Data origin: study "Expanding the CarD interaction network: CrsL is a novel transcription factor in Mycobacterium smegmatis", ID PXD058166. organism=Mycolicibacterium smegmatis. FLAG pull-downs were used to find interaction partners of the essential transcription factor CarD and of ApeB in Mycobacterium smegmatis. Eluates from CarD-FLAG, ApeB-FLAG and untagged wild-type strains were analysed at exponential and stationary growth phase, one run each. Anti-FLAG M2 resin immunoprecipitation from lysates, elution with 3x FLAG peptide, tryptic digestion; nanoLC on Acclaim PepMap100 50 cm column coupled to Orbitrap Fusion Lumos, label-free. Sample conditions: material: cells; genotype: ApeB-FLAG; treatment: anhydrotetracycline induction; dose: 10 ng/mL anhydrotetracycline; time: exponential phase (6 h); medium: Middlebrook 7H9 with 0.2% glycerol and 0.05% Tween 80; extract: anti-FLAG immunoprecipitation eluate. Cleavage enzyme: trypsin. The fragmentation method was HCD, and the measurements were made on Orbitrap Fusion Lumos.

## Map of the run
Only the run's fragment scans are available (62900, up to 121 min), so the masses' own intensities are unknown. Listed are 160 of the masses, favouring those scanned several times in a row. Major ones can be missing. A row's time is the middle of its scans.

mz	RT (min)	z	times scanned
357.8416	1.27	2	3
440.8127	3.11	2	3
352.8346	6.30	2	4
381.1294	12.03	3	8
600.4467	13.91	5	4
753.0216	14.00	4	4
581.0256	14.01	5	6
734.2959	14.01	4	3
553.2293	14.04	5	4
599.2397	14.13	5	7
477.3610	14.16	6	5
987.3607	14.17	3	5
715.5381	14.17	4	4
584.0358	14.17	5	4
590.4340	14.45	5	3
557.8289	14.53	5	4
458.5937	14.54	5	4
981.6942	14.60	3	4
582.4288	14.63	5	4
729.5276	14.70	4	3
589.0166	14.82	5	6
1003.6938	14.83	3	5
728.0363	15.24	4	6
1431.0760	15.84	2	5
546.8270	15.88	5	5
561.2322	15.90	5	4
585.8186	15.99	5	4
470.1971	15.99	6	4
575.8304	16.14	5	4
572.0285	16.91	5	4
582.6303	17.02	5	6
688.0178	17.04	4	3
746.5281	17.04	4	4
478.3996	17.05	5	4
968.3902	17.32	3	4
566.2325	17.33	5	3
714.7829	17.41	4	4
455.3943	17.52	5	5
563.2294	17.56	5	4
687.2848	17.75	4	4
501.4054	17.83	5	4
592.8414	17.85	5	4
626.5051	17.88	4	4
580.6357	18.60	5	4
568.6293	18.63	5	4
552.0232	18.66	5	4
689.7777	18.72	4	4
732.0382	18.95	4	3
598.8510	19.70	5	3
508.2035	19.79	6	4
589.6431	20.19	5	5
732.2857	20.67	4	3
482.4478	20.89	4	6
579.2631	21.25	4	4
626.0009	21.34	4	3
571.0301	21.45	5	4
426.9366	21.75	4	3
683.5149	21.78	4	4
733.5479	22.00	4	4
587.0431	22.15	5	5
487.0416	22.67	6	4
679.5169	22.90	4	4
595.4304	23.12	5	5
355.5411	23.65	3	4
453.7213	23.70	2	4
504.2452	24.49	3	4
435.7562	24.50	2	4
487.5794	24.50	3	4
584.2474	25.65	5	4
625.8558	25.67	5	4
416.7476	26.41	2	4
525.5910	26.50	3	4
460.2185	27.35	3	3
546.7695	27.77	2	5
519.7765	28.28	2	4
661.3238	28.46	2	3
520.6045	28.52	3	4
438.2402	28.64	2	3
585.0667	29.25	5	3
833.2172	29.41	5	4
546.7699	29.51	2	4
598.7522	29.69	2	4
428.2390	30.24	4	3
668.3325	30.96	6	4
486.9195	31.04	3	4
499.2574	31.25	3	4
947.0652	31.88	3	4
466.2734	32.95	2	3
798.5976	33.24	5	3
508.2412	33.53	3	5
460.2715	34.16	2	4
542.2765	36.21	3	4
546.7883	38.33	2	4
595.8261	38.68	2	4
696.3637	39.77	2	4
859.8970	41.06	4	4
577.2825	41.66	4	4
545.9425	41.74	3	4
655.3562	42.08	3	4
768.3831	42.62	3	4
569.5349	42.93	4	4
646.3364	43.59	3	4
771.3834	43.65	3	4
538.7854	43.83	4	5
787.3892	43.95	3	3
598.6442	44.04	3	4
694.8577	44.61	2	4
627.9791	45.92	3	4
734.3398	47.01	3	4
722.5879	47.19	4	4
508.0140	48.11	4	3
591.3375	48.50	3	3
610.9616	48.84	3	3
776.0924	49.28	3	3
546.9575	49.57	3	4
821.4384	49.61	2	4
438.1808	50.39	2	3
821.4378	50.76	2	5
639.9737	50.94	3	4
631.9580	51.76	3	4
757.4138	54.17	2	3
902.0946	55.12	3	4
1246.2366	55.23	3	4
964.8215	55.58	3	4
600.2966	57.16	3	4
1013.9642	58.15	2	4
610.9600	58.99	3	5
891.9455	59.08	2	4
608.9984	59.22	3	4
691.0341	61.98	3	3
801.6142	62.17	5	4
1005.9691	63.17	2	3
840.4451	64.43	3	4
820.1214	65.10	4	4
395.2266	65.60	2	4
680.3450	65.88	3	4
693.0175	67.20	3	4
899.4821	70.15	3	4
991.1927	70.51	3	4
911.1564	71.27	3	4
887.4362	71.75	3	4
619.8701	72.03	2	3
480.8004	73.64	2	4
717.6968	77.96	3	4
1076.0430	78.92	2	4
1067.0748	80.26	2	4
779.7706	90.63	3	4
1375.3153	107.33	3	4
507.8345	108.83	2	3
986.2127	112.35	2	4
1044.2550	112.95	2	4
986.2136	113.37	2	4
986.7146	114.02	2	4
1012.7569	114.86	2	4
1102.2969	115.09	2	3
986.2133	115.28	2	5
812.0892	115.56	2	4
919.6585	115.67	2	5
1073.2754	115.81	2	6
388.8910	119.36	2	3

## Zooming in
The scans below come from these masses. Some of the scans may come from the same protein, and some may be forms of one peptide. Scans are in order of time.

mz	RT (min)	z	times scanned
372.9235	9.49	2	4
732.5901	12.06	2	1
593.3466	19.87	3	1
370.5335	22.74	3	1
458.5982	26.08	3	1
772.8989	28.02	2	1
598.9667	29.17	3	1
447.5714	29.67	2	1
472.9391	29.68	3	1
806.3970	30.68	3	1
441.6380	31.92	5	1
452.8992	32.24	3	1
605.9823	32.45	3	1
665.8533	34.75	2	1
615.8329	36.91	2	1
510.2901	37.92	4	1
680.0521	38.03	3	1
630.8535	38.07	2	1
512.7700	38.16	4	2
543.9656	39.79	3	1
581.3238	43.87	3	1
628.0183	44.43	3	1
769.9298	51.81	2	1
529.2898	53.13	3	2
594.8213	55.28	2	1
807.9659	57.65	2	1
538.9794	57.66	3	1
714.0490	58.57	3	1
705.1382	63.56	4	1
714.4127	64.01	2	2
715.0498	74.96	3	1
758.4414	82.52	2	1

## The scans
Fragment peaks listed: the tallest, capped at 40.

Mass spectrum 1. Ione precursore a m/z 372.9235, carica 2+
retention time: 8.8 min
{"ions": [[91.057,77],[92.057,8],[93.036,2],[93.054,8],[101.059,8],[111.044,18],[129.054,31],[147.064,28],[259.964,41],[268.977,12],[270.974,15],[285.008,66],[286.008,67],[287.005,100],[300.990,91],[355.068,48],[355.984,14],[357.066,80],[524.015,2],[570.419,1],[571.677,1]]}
Peptide matches: unidentified

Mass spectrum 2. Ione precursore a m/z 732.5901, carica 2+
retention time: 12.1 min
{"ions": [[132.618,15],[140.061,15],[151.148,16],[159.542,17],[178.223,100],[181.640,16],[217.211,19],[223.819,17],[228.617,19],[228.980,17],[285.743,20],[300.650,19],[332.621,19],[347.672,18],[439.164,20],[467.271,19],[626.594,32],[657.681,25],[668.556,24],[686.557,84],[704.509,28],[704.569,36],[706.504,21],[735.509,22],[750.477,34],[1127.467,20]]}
Peptide matches: unassigned

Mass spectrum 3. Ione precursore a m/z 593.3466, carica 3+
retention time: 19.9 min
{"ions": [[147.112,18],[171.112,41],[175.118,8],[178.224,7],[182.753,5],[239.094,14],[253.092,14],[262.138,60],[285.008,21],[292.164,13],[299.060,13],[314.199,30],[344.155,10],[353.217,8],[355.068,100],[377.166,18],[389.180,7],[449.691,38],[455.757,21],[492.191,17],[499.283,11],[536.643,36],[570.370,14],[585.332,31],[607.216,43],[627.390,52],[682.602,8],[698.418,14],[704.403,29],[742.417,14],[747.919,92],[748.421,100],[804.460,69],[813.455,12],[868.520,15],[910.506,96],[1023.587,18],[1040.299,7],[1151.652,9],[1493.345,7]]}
Peptide matches:
- AVISGAQKLPADGPAVKR (confidence 0.99)
Assignments: 171.112 -> b2; 175.118 -> y1; 314.199 -> y6++; 344.155 -> SGAQ internal; 353.217 -> b4-H2O; 455.757 -> y9++; 499.283 -> b6; 536.643 -> y16+++; 570.370 -> y5; 627.390 -> y6; 704.403 -> y14++; 742.417 -> y7; 747.919 -> y15++; 748.421 -> y15++ isotope; 804.460 -> y16++; 813.455 -> y8; 868.520 -> b9; 910.506 -> y9; 1023.587 -> y10

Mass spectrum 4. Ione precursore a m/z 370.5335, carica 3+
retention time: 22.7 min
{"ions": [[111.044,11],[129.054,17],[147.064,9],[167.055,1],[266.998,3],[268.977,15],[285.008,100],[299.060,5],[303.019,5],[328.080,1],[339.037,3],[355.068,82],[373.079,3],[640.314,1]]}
Peptide matches: unassigned

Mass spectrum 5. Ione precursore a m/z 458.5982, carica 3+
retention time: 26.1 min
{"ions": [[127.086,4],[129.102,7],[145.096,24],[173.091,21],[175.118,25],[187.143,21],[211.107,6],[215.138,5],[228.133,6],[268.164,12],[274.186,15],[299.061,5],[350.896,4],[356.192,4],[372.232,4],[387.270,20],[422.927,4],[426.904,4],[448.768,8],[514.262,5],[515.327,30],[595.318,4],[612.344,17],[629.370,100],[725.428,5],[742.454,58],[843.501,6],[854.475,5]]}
Peptide matches: no peptide assigned

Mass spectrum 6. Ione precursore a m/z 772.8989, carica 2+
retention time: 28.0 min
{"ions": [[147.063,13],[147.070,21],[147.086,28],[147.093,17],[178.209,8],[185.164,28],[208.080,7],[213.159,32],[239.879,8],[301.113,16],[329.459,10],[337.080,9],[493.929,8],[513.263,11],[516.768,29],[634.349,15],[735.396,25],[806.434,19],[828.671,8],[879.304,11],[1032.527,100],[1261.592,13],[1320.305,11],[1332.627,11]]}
Peptide matches:
- VLANDPEATTSSALR (confidence 0.90)
Assignments: 185.164 -> a2; 213.159 -> b2; 301.113 -> AND internal; 513.263 -> b5; 516.768 -> y10++; 634.349 -> y6; 735.396 -> y7; 806.434 -> y8; 1032.527 -> y10; 1261.592 -> y12; 1332.627 -> y13

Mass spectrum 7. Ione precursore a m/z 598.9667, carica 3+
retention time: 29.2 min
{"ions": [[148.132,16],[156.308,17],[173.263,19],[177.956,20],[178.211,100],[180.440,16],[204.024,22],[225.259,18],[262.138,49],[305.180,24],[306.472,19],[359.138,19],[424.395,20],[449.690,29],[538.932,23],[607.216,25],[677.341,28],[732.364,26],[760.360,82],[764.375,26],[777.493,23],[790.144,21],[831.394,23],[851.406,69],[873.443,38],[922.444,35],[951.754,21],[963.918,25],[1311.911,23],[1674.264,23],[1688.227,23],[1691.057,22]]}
Peptide matches:
- DYREPVLASSTDGVGTK (confidence 0.90)
Assignments: 305.180 -> y3; 677.341 -> y7; 732.364 -> a6; 760.360 -> b6; 764.375 -> y8; 851.406 -> y9; 873.443 -> b7; 922.444 -> y10

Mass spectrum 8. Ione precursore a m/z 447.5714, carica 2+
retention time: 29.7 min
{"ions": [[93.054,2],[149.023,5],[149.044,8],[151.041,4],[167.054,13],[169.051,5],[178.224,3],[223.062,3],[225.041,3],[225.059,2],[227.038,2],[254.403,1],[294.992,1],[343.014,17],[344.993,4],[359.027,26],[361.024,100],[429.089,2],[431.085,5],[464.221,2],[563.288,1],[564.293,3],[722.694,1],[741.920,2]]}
Peptide matches: no confident match

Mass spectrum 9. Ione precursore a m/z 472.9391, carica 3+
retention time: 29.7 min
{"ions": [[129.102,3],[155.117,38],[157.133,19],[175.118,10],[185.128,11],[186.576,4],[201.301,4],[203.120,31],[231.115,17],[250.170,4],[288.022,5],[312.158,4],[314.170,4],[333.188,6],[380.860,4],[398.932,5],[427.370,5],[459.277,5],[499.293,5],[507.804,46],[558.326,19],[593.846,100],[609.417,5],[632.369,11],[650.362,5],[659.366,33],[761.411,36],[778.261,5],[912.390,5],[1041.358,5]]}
Peptide matches:
- VMATPSTLATLRR (confidence 0.99)
Assignments: 157.133 -> LA-CO internal; 175.118 -> y1; 185.128 -> LA internal; 203.120 -> a2; 231.115 -> b2; 459.277 -> y8++; 499.293 -> y9-NH3++; 507.804 -> y9++; 558.326 -> y10++; 593.846 -> y11++; 650.362 -> y12-H2O++; 659.366 -> y12++

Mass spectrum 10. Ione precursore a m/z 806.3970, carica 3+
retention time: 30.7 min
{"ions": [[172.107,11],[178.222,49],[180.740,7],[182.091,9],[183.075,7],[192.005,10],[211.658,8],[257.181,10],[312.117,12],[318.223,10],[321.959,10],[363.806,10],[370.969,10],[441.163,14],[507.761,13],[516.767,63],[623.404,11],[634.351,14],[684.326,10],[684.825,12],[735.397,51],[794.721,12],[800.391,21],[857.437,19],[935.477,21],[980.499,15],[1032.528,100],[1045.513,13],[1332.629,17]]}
Compared with scan 6, the neutral mass is about 872.39 Da heavier. Recurring here: scan 6's y6, y7, y10, y10++ and y13.
Peptide matches:
- QAEEATDKVLANDPEATTSSALR (confidence 0.90)
Assignments: 172.107 -> a2; 182.091 -> b2-H2O; 183.075 -> b2-NH3; 312.117 -> b3-NH3; 441.163 -> b4-NH3; 507.761 -> y10-H2O++; 516.767 -> y10++; 634.351 -> y6; 684.326 -> b13-H2O++; 684.825 -> b13-H2O++ isotope; 735.397 -> y7; 800.391 -> p-H2O+++; 935.477 -> y9; 980.499 -> y19++; 1032.528 -> y10; 1332.629 -> y13

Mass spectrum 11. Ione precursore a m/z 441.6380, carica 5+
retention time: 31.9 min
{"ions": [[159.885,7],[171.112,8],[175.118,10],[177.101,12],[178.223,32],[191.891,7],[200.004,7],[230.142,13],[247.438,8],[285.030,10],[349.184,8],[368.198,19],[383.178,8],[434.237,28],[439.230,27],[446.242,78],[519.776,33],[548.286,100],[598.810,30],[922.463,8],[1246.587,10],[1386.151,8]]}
Peptide matches:
- AVHKGDSVTITGFGVFEQRR (confidence 0.90)
Assignments: 171.112 -> b2; 175.118 -> y1; 230.142 -> y3++; 368.198 -> y5++; 439.230 -> b9-H2O++; 446.242 -> y7++; 519.776 -> y8++; 548.286 -> y9++; 598.810 -> y10++

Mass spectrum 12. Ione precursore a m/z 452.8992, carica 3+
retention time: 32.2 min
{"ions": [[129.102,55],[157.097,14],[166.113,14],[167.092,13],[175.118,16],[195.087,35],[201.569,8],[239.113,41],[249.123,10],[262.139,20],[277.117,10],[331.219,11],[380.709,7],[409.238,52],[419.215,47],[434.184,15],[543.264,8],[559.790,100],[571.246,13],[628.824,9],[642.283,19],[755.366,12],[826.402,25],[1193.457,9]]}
Peptide matches:
- THWDMLLERR (confidence 0.90)
Assignments: 166.113 -> y2++; 175.118 -> y1; 239.113 -> b2; 331.219 -> y2; 409.238 -> y6++; 419.215 -> y9+++; 559.790 -> y8++

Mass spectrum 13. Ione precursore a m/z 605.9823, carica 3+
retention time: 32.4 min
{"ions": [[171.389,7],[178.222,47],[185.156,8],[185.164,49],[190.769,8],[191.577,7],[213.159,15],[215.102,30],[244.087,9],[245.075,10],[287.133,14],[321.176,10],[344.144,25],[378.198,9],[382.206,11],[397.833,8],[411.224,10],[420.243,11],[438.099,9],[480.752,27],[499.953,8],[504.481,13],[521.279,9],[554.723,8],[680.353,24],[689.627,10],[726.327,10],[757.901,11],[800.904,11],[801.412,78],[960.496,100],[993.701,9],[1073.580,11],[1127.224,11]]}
Peptide matches:
- VDEIANTLPEDIKSSGK (confidence 0.90)
Assignments: 215.102 -> b2; 245.075 -> DE internal; 287.133 -> ANT internal; 344.144 -> b3; 378.198 -> y4; 480.752 -> y9++; 680.353 -> y13++; 726.327 -> b7-NH3; 801.412 -> y15++; 960.496 -> y9; 1073.580 -> y10

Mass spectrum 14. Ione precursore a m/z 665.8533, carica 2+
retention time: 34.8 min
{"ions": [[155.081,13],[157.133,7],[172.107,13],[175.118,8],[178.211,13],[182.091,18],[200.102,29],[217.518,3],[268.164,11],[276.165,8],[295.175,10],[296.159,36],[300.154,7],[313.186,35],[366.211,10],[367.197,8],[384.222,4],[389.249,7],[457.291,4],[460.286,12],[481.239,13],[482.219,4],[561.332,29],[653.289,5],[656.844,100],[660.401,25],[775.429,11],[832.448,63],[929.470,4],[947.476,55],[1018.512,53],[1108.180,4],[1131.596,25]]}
Peptide matches:
- QALADGDVTALTR (confidence 0.99)
Assignments: 172.107 -> a2; 175.118 -> y1; 182.091 -> b2-H2O; 200.102 -> b2; 276.165 -> y2; 295.175 -> b3-H2O; 296.159 -> b3-NH3; 300.154 -> LAD internal; 313.186 -> b3; 366.211 -> b4-H2O; 367.197 -> b4-NH3; 384.222 -> b4; 389.249 -> y3; 460.286 -> y4; 481.239 -> b5-H2O; 482.219 -> b5-NH3; 561.332 -> y5; 653.289 -> b7-H2O; 656.844 -> p-H2O++; 660.401 -> y6; 775.429 -> y7; 832.448 -> y8; 929.470 -> y9-H2O; 947.476 -> y9; 1018.512 -> y10; 1131.596 -> y11

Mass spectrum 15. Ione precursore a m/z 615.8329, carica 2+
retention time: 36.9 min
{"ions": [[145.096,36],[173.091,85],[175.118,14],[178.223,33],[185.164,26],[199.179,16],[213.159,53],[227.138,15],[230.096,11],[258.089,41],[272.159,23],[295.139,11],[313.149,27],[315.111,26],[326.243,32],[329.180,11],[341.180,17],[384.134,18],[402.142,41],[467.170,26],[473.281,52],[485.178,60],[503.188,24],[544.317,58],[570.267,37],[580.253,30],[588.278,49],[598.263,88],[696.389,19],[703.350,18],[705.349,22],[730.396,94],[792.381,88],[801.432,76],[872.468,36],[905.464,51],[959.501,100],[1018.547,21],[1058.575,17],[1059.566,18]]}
Peptide matches:
- TAVSAAWAGAGIR (confidence 0.99)
Assignments: 145.096 -> a2; 173.091 -> b2; 175.118 -> y1; 272.159 -> b3; 329.180 -> AVSA internal; 341.180 -> b4-H2O; 473.281 -> y5; 544.317 -> y6; 730.396 -> y7; 801.432 -> y8; 872.468 -> y9; 959.501 -> y10; 1058.575 -> y11

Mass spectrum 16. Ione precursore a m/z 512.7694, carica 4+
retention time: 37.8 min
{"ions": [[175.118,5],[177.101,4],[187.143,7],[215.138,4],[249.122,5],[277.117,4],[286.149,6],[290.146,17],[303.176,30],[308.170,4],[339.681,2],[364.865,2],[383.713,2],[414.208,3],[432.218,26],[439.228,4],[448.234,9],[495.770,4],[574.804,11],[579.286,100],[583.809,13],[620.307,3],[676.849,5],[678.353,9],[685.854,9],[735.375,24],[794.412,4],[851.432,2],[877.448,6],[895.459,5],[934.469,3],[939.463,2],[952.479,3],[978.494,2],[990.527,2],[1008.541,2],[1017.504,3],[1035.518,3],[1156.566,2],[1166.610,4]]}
Peptide matches:
- AVHKGDSVTITGFGVFEQR (confidence 0.99)
Assignments: 175.118 -> y1; 187.143 -> TI-CO internal; 215.138 -> TI internal; 249.122 -> FE-CO internal; 277.117 -> FE internal; 286.149 -> y2-NH3; 290.146 -> y4++; 303.176 -> y2; 308.170 -> b3; 339.681 -> y5++; 414.208 -> y3-H2O; 432.218 -> y3; 439.228 -> b9-H2O++; 448.234 -> b9++; 495.770 -> b10-H2O++; 574.804 -> b12-H2O++; 579.286 -> y4; 583.809 -> b12++; 676.849 -> b14-H2O++; 678.353 -> y5; 685.854 -> b14++; 735.375 -> y6; 794.412 -> b8; 877.448 -> b9-H2O; 895.459 -> b9; 939.463 -> y8; 990.527 -> b10-H2O; 1008.541 -> b10; 1166.610 -> b12

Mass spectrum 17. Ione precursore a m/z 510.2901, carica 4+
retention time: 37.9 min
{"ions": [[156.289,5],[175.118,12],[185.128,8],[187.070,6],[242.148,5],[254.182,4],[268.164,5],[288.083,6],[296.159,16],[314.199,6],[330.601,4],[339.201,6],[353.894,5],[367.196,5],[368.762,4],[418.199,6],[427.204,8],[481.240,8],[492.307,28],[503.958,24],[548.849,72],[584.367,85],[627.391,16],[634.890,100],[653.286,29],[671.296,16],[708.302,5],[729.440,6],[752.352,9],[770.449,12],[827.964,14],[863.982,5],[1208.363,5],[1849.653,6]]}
Peptide matches:
- QALADGDVTALTRVPGIGKR (confidence 0.90)
Assignments: 175.118 -> y1; 185.128 -> AL internal; 187.070 -> AD internal; 268.164 -> PGI internal; 288.083 -> DGD internal; 296.159 -> b3-NH3; 314.199 -> y6++; 367.196 -> b4-NH3; 481.240 -> b5-H2O; 492.307 -> y9++; 548.849 -> y10++; 584.367 -> y11++; 627.391 -> y6; 634.890 -> y12++; 653.286 -> b7-H2O; 671.296 -> b7; 752.352 -> b8-H2O; 770.449 -> y15++; 827.964 -> y16++

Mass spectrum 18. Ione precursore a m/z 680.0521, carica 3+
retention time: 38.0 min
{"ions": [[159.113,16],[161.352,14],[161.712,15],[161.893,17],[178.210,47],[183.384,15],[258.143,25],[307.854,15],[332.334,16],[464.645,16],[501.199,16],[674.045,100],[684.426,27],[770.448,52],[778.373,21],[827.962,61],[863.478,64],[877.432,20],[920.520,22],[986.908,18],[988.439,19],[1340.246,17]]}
Peptide matches:
- QALADGDVTALTRVPGIGKR (confidence 0.60)
Assignments: 674.045 -> p-H2O+++; 684.426 -> y13++; 770.448 -> y15++; 827.962 -> y16++; 863.478 -> y17++

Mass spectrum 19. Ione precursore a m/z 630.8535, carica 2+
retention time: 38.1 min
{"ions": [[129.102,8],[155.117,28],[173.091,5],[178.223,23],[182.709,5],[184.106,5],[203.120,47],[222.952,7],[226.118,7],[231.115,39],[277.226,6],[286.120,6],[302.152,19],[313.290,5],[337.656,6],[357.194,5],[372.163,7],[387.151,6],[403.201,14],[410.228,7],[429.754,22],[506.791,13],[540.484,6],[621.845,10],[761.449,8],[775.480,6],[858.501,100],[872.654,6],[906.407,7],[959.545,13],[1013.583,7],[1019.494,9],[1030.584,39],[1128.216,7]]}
Peptide matches:
- VMATPSTLATLR (confidence 0.90)
Assignments: 173.091 -> AT internal; 203.120 -> a2; 231.115 -> b2; 302.152 -> b3; 403.201 -> b4; 429.754 -> y8++; 506.791 -> y10-H2O++; 621.845 -> p-H2O++; 761.449 -> y7; 858.501 -> y8; 959.545 -> y9; 1030.584 -> y10

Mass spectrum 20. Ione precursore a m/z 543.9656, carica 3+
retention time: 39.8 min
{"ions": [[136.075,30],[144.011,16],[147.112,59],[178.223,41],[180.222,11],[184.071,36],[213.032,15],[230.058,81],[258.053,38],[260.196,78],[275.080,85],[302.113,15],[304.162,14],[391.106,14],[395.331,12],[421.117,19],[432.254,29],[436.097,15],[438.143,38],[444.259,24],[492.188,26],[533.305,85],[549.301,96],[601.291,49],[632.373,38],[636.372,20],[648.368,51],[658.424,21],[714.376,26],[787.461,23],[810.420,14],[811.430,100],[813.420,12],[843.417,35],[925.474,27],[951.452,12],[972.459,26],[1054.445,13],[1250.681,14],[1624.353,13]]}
Peptide matches:
- RSVEELEELLKER (confidence 0.99)
Assignments: 304.162 -> y2; 432.254 -> y3; 601.291 -> b5; 658.424 -> y5; 714.376 -> b6; 787.461 -> y6; 843.417 -> b7; 972.459 -> b8

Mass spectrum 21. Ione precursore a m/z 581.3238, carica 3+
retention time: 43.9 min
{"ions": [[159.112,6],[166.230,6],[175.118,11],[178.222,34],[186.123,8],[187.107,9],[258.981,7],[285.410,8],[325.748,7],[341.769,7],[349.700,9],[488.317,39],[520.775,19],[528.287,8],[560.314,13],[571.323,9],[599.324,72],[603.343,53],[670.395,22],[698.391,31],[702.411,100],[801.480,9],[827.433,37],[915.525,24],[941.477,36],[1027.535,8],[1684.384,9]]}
Peptide matches:
- RQATAAVENVVDTIVR (confidence 0.99)
Assignments: 175.118 -> y1; 349.700 -> b7++; 488.317 -> y4; 520.775 -> b10++; 528.287 -> b5; 599.324 -> b6; 603.343 -> y5; 670.395 -> a7; 698.391 -> b7; 702.411 -> y6; 801.480 -> y7; 827.433 -> b8; 915.525 -> y8; 941.477 -> b9; 1027.535 -> y9-NH3

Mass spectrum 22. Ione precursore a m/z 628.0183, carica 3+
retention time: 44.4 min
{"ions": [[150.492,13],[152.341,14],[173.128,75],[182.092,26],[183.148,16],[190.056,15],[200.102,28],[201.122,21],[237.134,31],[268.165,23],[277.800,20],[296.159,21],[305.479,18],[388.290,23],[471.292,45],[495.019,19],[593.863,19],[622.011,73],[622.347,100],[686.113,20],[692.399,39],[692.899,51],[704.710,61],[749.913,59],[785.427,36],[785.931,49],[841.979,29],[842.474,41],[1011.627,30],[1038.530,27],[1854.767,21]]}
Compared with scan 17, this peptide measures about 156.10 Da lighter. Moved by the same mass, divided by the ion's charge: that scan's y6 to 471.292 (y5 here), y15++ to 692.399 (y14++ here), y16++ to 749.913 (y15++ here).
Peptide matches:
- QALADGDVTALTRVPGIGK (confidence 0.90)
Assignments: 173.128 -> VT-CO internal; 182.092 -> b2-H2O; 200.102 -> b2; 201.122 -> VT internal; 268.165 -> PGI internal; 296.159 -> b3-NH3; 471.292 -> y5; 622.011 -> p-H2O+++; 622.347 -> p-H2O+++ isotope; 692.399 -> y14++; 692.899 -> y14++ isotope; 749.913 -> y15++; 785.427 -> y16++; 785.931 -> y16++ isotope; 841.979 -> y17++; 842.474 -> y17++ isotope; 1011.627 -> y10

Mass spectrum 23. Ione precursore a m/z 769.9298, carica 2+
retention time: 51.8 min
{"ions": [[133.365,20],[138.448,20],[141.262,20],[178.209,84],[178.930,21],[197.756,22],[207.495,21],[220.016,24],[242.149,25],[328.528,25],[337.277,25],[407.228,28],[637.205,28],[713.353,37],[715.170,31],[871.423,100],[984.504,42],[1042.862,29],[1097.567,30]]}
Peptide matches:
- QLLSLITGPPADASR (confidence 0.90)
Assignments: 242.149 -> b2; 713.353 -> y7; 871.423 -> y9; 984.504 -> y10

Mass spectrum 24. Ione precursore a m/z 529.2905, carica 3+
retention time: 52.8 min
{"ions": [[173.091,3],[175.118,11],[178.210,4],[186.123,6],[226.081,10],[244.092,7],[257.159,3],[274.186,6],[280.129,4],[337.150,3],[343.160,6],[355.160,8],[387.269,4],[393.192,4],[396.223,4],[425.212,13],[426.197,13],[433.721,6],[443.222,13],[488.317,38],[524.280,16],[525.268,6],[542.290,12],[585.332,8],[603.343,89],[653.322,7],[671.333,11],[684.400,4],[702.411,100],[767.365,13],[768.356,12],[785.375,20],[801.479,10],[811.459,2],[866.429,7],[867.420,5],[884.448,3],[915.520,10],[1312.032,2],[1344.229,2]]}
Relative to scan 21, the neutral mass is about 156.10 Da lighter. Recurring here: scan 21's y1, y4, y5, y6, y7 and y8. Shifted by that mass: that scan's b6 to 443.222 (b5 here), b7 to 542.290 (b6 here), b8 to 671.333 (b7 here), b9 to 785.375 (b8 here).
Peptide matches:
- QATAAVENVVDTIVR (confidence 0.99)
Assignments: 173.091 -> AT internal; 175.118 -> y1; 226.081 -> EN-H2O internal; 244.092 -> EN internal; 257.159 -> y2-NH3; 274.186 -> y2; 343.160 -> VEN internal; 355.160 -> b4-NH3; 387.269 -> y3; 425.212 -> b5-H2O; 426.197 -> b5-NH3; 443.222 -> b5; 488.317 -> y4; 524.280 -> b6-H2O; 525.268 -> b6-NH3; 542.290 -> b6; 585.332 -> y5-H2O; 603.343 -> y5; 653.322 -> b7-H2O; 671.333 -> b7; 684.400 -> y6-H2O; 702.411 -> y6; 767.365 -> b8-H2O; 768.356 -> b8-NH3; 785.375 -> b8; 801.479 -> y7; 866.429 -> b9-H2O; 867.420 -> b9-NH3; 884.448 -> b9; 915.520 -> y8

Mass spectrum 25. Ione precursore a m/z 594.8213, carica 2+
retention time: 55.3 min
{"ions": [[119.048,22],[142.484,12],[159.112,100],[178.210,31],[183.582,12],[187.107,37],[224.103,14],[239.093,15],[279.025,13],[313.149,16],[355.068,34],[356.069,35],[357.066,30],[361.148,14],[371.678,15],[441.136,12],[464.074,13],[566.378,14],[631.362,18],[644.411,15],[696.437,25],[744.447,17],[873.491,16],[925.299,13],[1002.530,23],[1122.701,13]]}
Peptide matches:
- SVEELEELLK (confidence 0.90)
Assignments: 159.112 -> a2; 187.107 -> b2; 631.362 -> y5; 744.447 -> y6; 873.491 -> y7; 1002.530 -> y8

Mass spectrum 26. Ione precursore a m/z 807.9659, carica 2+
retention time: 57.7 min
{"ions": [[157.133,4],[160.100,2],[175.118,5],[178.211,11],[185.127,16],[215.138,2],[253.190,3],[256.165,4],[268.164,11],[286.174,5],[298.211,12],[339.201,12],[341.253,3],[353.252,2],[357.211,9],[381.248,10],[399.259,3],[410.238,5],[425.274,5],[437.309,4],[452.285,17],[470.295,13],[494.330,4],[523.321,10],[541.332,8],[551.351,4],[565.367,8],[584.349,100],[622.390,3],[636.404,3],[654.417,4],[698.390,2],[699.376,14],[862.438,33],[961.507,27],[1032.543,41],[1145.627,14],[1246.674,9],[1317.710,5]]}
Peptide matches:
- IALATLAVYDPQALR (confidence 0.99)
Assignments: 157.133 -> a2; 175.118 -> y1; 185.127 -> b2; 215.138 -> TL internal; 256.165 -> ALA internal; 268.164 -> LAT-H2O internal; 286.174 -> LAT internal; 298.211 -> b3; 357.211 -> ALAT internal; 399.259 -> LATL internal; 410.238 -> PQAL internal; 452.285 -> b5-H2O; 470.295 -> b5; 565.367 -> b6-H2O; 584.349 -> y5; 636.404 -> b7-H2O; 654.417 -> b7; 699.376 -> y6; 862.438 -> y7; 961.507 -> y8; 1032.543 -> y9; 1145.627 -> y10; 1246.674 -> y11; 1317.710 -> y12

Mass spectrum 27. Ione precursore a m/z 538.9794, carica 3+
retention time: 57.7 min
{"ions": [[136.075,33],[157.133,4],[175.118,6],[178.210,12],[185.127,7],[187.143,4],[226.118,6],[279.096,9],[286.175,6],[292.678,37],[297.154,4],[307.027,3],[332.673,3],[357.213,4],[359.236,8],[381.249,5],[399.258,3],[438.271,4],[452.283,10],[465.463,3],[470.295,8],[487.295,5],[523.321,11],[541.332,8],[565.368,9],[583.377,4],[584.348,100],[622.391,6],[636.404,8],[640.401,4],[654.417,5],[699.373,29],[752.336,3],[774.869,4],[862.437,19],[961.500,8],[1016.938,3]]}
Same neutral mass as scan 26, in a different charge state and at about the same time. Recurring here: scan 26's b2, b5, b7, y1, y5, y6, y7 and y8.
Peptide matches:
- IALATLAVYDPQALR (confidence 0.98)
Assignments: 136.075 -> imm(Y); 157.133 -> a2; 175.118 -> y1; 185.127 -> b2; 226.118 -> PQ internal; 279.096 -> YD internal; 286.175 -> LAT internal; 292.678 -> y5++; 297.154 -> PQA internal; 357.213 -> ALAT internal; 359.236 -> y3; 399.258 -> LATL internal; 452.283 -> b5-H2O; 470.295 -> b5; 487.295 -> y4; 565.368 -> b6-H2O; 583.377 -> b6; 584.348 -> y5; 636.404 -> b7-H2O; 654.417 -> b7; 699.373 -> y6; 862.437 -> y7; 961.500 -> y8

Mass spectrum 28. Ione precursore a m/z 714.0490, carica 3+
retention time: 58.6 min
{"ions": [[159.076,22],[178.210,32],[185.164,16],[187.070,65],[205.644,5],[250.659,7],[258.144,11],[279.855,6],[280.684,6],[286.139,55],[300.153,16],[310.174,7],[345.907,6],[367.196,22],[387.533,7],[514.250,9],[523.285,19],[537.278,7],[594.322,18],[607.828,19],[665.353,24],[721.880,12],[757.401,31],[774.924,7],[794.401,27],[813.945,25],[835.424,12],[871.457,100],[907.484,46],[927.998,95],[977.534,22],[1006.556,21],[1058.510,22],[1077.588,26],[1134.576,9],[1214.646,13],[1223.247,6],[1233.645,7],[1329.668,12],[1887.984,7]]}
Peptide matches:
- GEVIDIALDHAVIEAAGVGYK (confidence 0.99)
Assignments: 159.076 -> a2; 187.070 -> b2; 258.144 -> a3; 286.139 -> b3; 300.153 -> DIA internal; 310.174 -> y2; 367.196 -> y3; 514.250 -> b5; 523.285 -> y5; 594.322 -> y6; 607.828 -> y12++; 665.353 -> y7; 721.880 -> y14++; 757.401 -> y15++; 794.401 -> y8; 813.945 -> y16++; 871.457 -> y17++; 907.484 -> y9; 927.998 -> y18++; 977.534 -> y19++; 1006.556 -> y10; 1077.588 -> y11; 1134.576 -> b11; 1214.646 -> y12; 1233.645 -> b12; 1329.668 -> y13

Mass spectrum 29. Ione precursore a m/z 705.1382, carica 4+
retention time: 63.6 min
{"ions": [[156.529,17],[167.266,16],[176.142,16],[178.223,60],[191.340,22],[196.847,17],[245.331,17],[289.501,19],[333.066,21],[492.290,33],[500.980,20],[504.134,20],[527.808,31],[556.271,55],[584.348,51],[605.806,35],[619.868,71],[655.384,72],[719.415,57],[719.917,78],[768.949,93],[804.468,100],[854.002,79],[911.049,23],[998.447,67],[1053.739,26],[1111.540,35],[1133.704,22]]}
Peptide matches:
- SDAPRGEDAVLVAVQAALAGRPGVLTGAR (confidence 0.90)
Assignments: 492.290 -> y10++; 527.808 -> y11++; 556.271 -> b11++; 584.348 -> y12++; 605.806 -> b12++; 619.868 -> y13++; 655.384 -> y14++; 719.415 -> y15++; 719.917 -> y15++ isotope; 768.949 -> y16++; 804.468 -> y17++; 854.002 -> y18++; 998.447 -> b10; 1111.540 -> b11

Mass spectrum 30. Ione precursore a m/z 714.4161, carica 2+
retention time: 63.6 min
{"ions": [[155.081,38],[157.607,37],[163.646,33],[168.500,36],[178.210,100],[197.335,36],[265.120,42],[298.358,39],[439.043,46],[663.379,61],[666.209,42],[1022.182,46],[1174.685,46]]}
Peptide matches:
- GPVVEALVGLGFAAK (confidence 0.60)
Assignments: 155.081 -> b2; 663.379 -> y7; 1174.685 -> y12

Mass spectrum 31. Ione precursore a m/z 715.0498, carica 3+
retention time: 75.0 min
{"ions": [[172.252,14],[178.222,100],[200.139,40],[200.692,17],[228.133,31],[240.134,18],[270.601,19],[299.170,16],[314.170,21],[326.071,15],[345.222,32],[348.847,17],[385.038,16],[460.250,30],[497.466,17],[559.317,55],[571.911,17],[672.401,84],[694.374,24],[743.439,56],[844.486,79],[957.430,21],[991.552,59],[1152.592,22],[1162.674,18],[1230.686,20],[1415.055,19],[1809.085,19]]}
Peptide matches:
- NLAELAVSDPAAFTALVDVAR (confidence 0.99)
Assignments: 200.139 -> a2; 228.133 -> b2; 240.134 -> PAA internal; 299.170 -> b3; 314.170 -> LAE internal; 345.222 -> y3; 460.250 -> y4; 559.317 -> y5; 672.401 -> y6; 694.374 -> b7-NH3; 743.439 -> y7; 844.486 -> y8; 991.552 -> y9; 1152.592 -> b12; 1230.686 -> y12

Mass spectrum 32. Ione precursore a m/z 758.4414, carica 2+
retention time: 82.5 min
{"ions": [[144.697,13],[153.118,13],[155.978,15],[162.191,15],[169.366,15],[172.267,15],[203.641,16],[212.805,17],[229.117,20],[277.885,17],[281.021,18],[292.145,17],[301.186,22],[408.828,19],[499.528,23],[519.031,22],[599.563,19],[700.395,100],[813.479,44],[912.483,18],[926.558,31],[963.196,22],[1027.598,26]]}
Peptide matches:
- DLFLTLLGVSGVGPK (confidence 0.90)
Assignments: 229.117 -> b2; 301.186 -> y3; 700.395 -> y8; 813.479 -> y9; 926.558 -> y10

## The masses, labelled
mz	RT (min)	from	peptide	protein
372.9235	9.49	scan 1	unlabelled	-
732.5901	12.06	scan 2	unlabelled	-
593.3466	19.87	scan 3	AVISGAQKLPADGPAVKR	hup
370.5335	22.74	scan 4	unlabelled	-
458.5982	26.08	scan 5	unlabelled	-
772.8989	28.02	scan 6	VLANDPEATTSSALR	ruvA
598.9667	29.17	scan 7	DYREPVLASSTDGVGTK	purM
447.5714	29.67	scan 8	unlabelled	-
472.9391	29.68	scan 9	VMATPSTLATLRR	ruvA
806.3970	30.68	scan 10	QAEEATDKVLANDPEATTSSALR	ruvA
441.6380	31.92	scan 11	AVHKGDSVTITGFGVFEQRR	hup
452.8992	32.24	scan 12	THWDMLLERR	rbpA
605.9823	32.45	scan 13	VDEIANTLPEDIKSSGK	ABC-type amino acid transport system, secreted component (A0QXB0)
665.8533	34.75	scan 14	QALADGDVTALTR	ruvA
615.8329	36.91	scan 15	TAVSAAWAGAGIR	3-alpha-hydroxysteroid dehydrogenase (A0QYL7)
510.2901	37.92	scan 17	QALADGDVTALTRVPGIGKR	ruvA
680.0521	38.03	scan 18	QALADGDVTALTRVPGIGKR (uncertain)	ruvA, if the peptide is right
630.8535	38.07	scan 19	VMATPSTLATLR	ruvA
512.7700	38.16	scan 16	AVHKGDSVTITGFGVFEQR	hup
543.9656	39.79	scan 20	RSVEELEELLKER	rbpA
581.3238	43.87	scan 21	RQATAAVENVVDTIVR	hup
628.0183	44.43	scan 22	QALADGDVTALTRVPGIGK	ruvA
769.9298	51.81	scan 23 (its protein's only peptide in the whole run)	QLLSLITGPPADASR	Hydrolase, alpha/beta fold family protein (A0QS51) (rests on one peptide)
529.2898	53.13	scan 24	QATAAVENVVDTIVR	hup
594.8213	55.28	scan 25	SVEELEELLK	rbpA
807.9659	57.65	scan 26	IALATLAVYDPQALR	ruvA
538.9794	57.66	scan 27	IALATLAVYDPQALR	ruvA
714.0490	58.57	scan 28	GEVIDIALDHAVIEAAGVGYK	ruvA
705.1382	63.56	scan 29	SDAPRGEDAVLVAVQAALAGRPGVLTGAR	MSMEG_6402
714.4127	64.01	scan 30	GPVVEALVGLGFAAK (uncertain)	ruvA, if the peptide is right
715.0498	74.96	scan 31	NLAELAVSDPAAFTALVDVAR	rplT
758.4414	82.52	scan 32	DLFLTLLGVSGVGPK	ruvA

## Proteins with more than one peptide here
- Scans 3, 11, 16, 21 and 24: 5 peptides of DNA-binding protein HupB (hup, Q9ZHC5). These scans cover residues 19-54 and 87-104 of its 208 residues.
- Scans 6, 9, 10, 14, 17, 19, 22, 26, 27, 28 and 32: 10 peptides of Holliday junction branch migration complex subunit RuvA (ruvA, A0QWH5). These scans cover residues 7-40, 69-118 and 164-186 of its 195 residues. Scans 18 and 30 may belong here too.
- Scans 12, 20 and 25: 3 peptides of RNA polymerase-binding protein RbpA (rbpA, A0QZ11). These scans cover residues 80-101 of its 114 residues.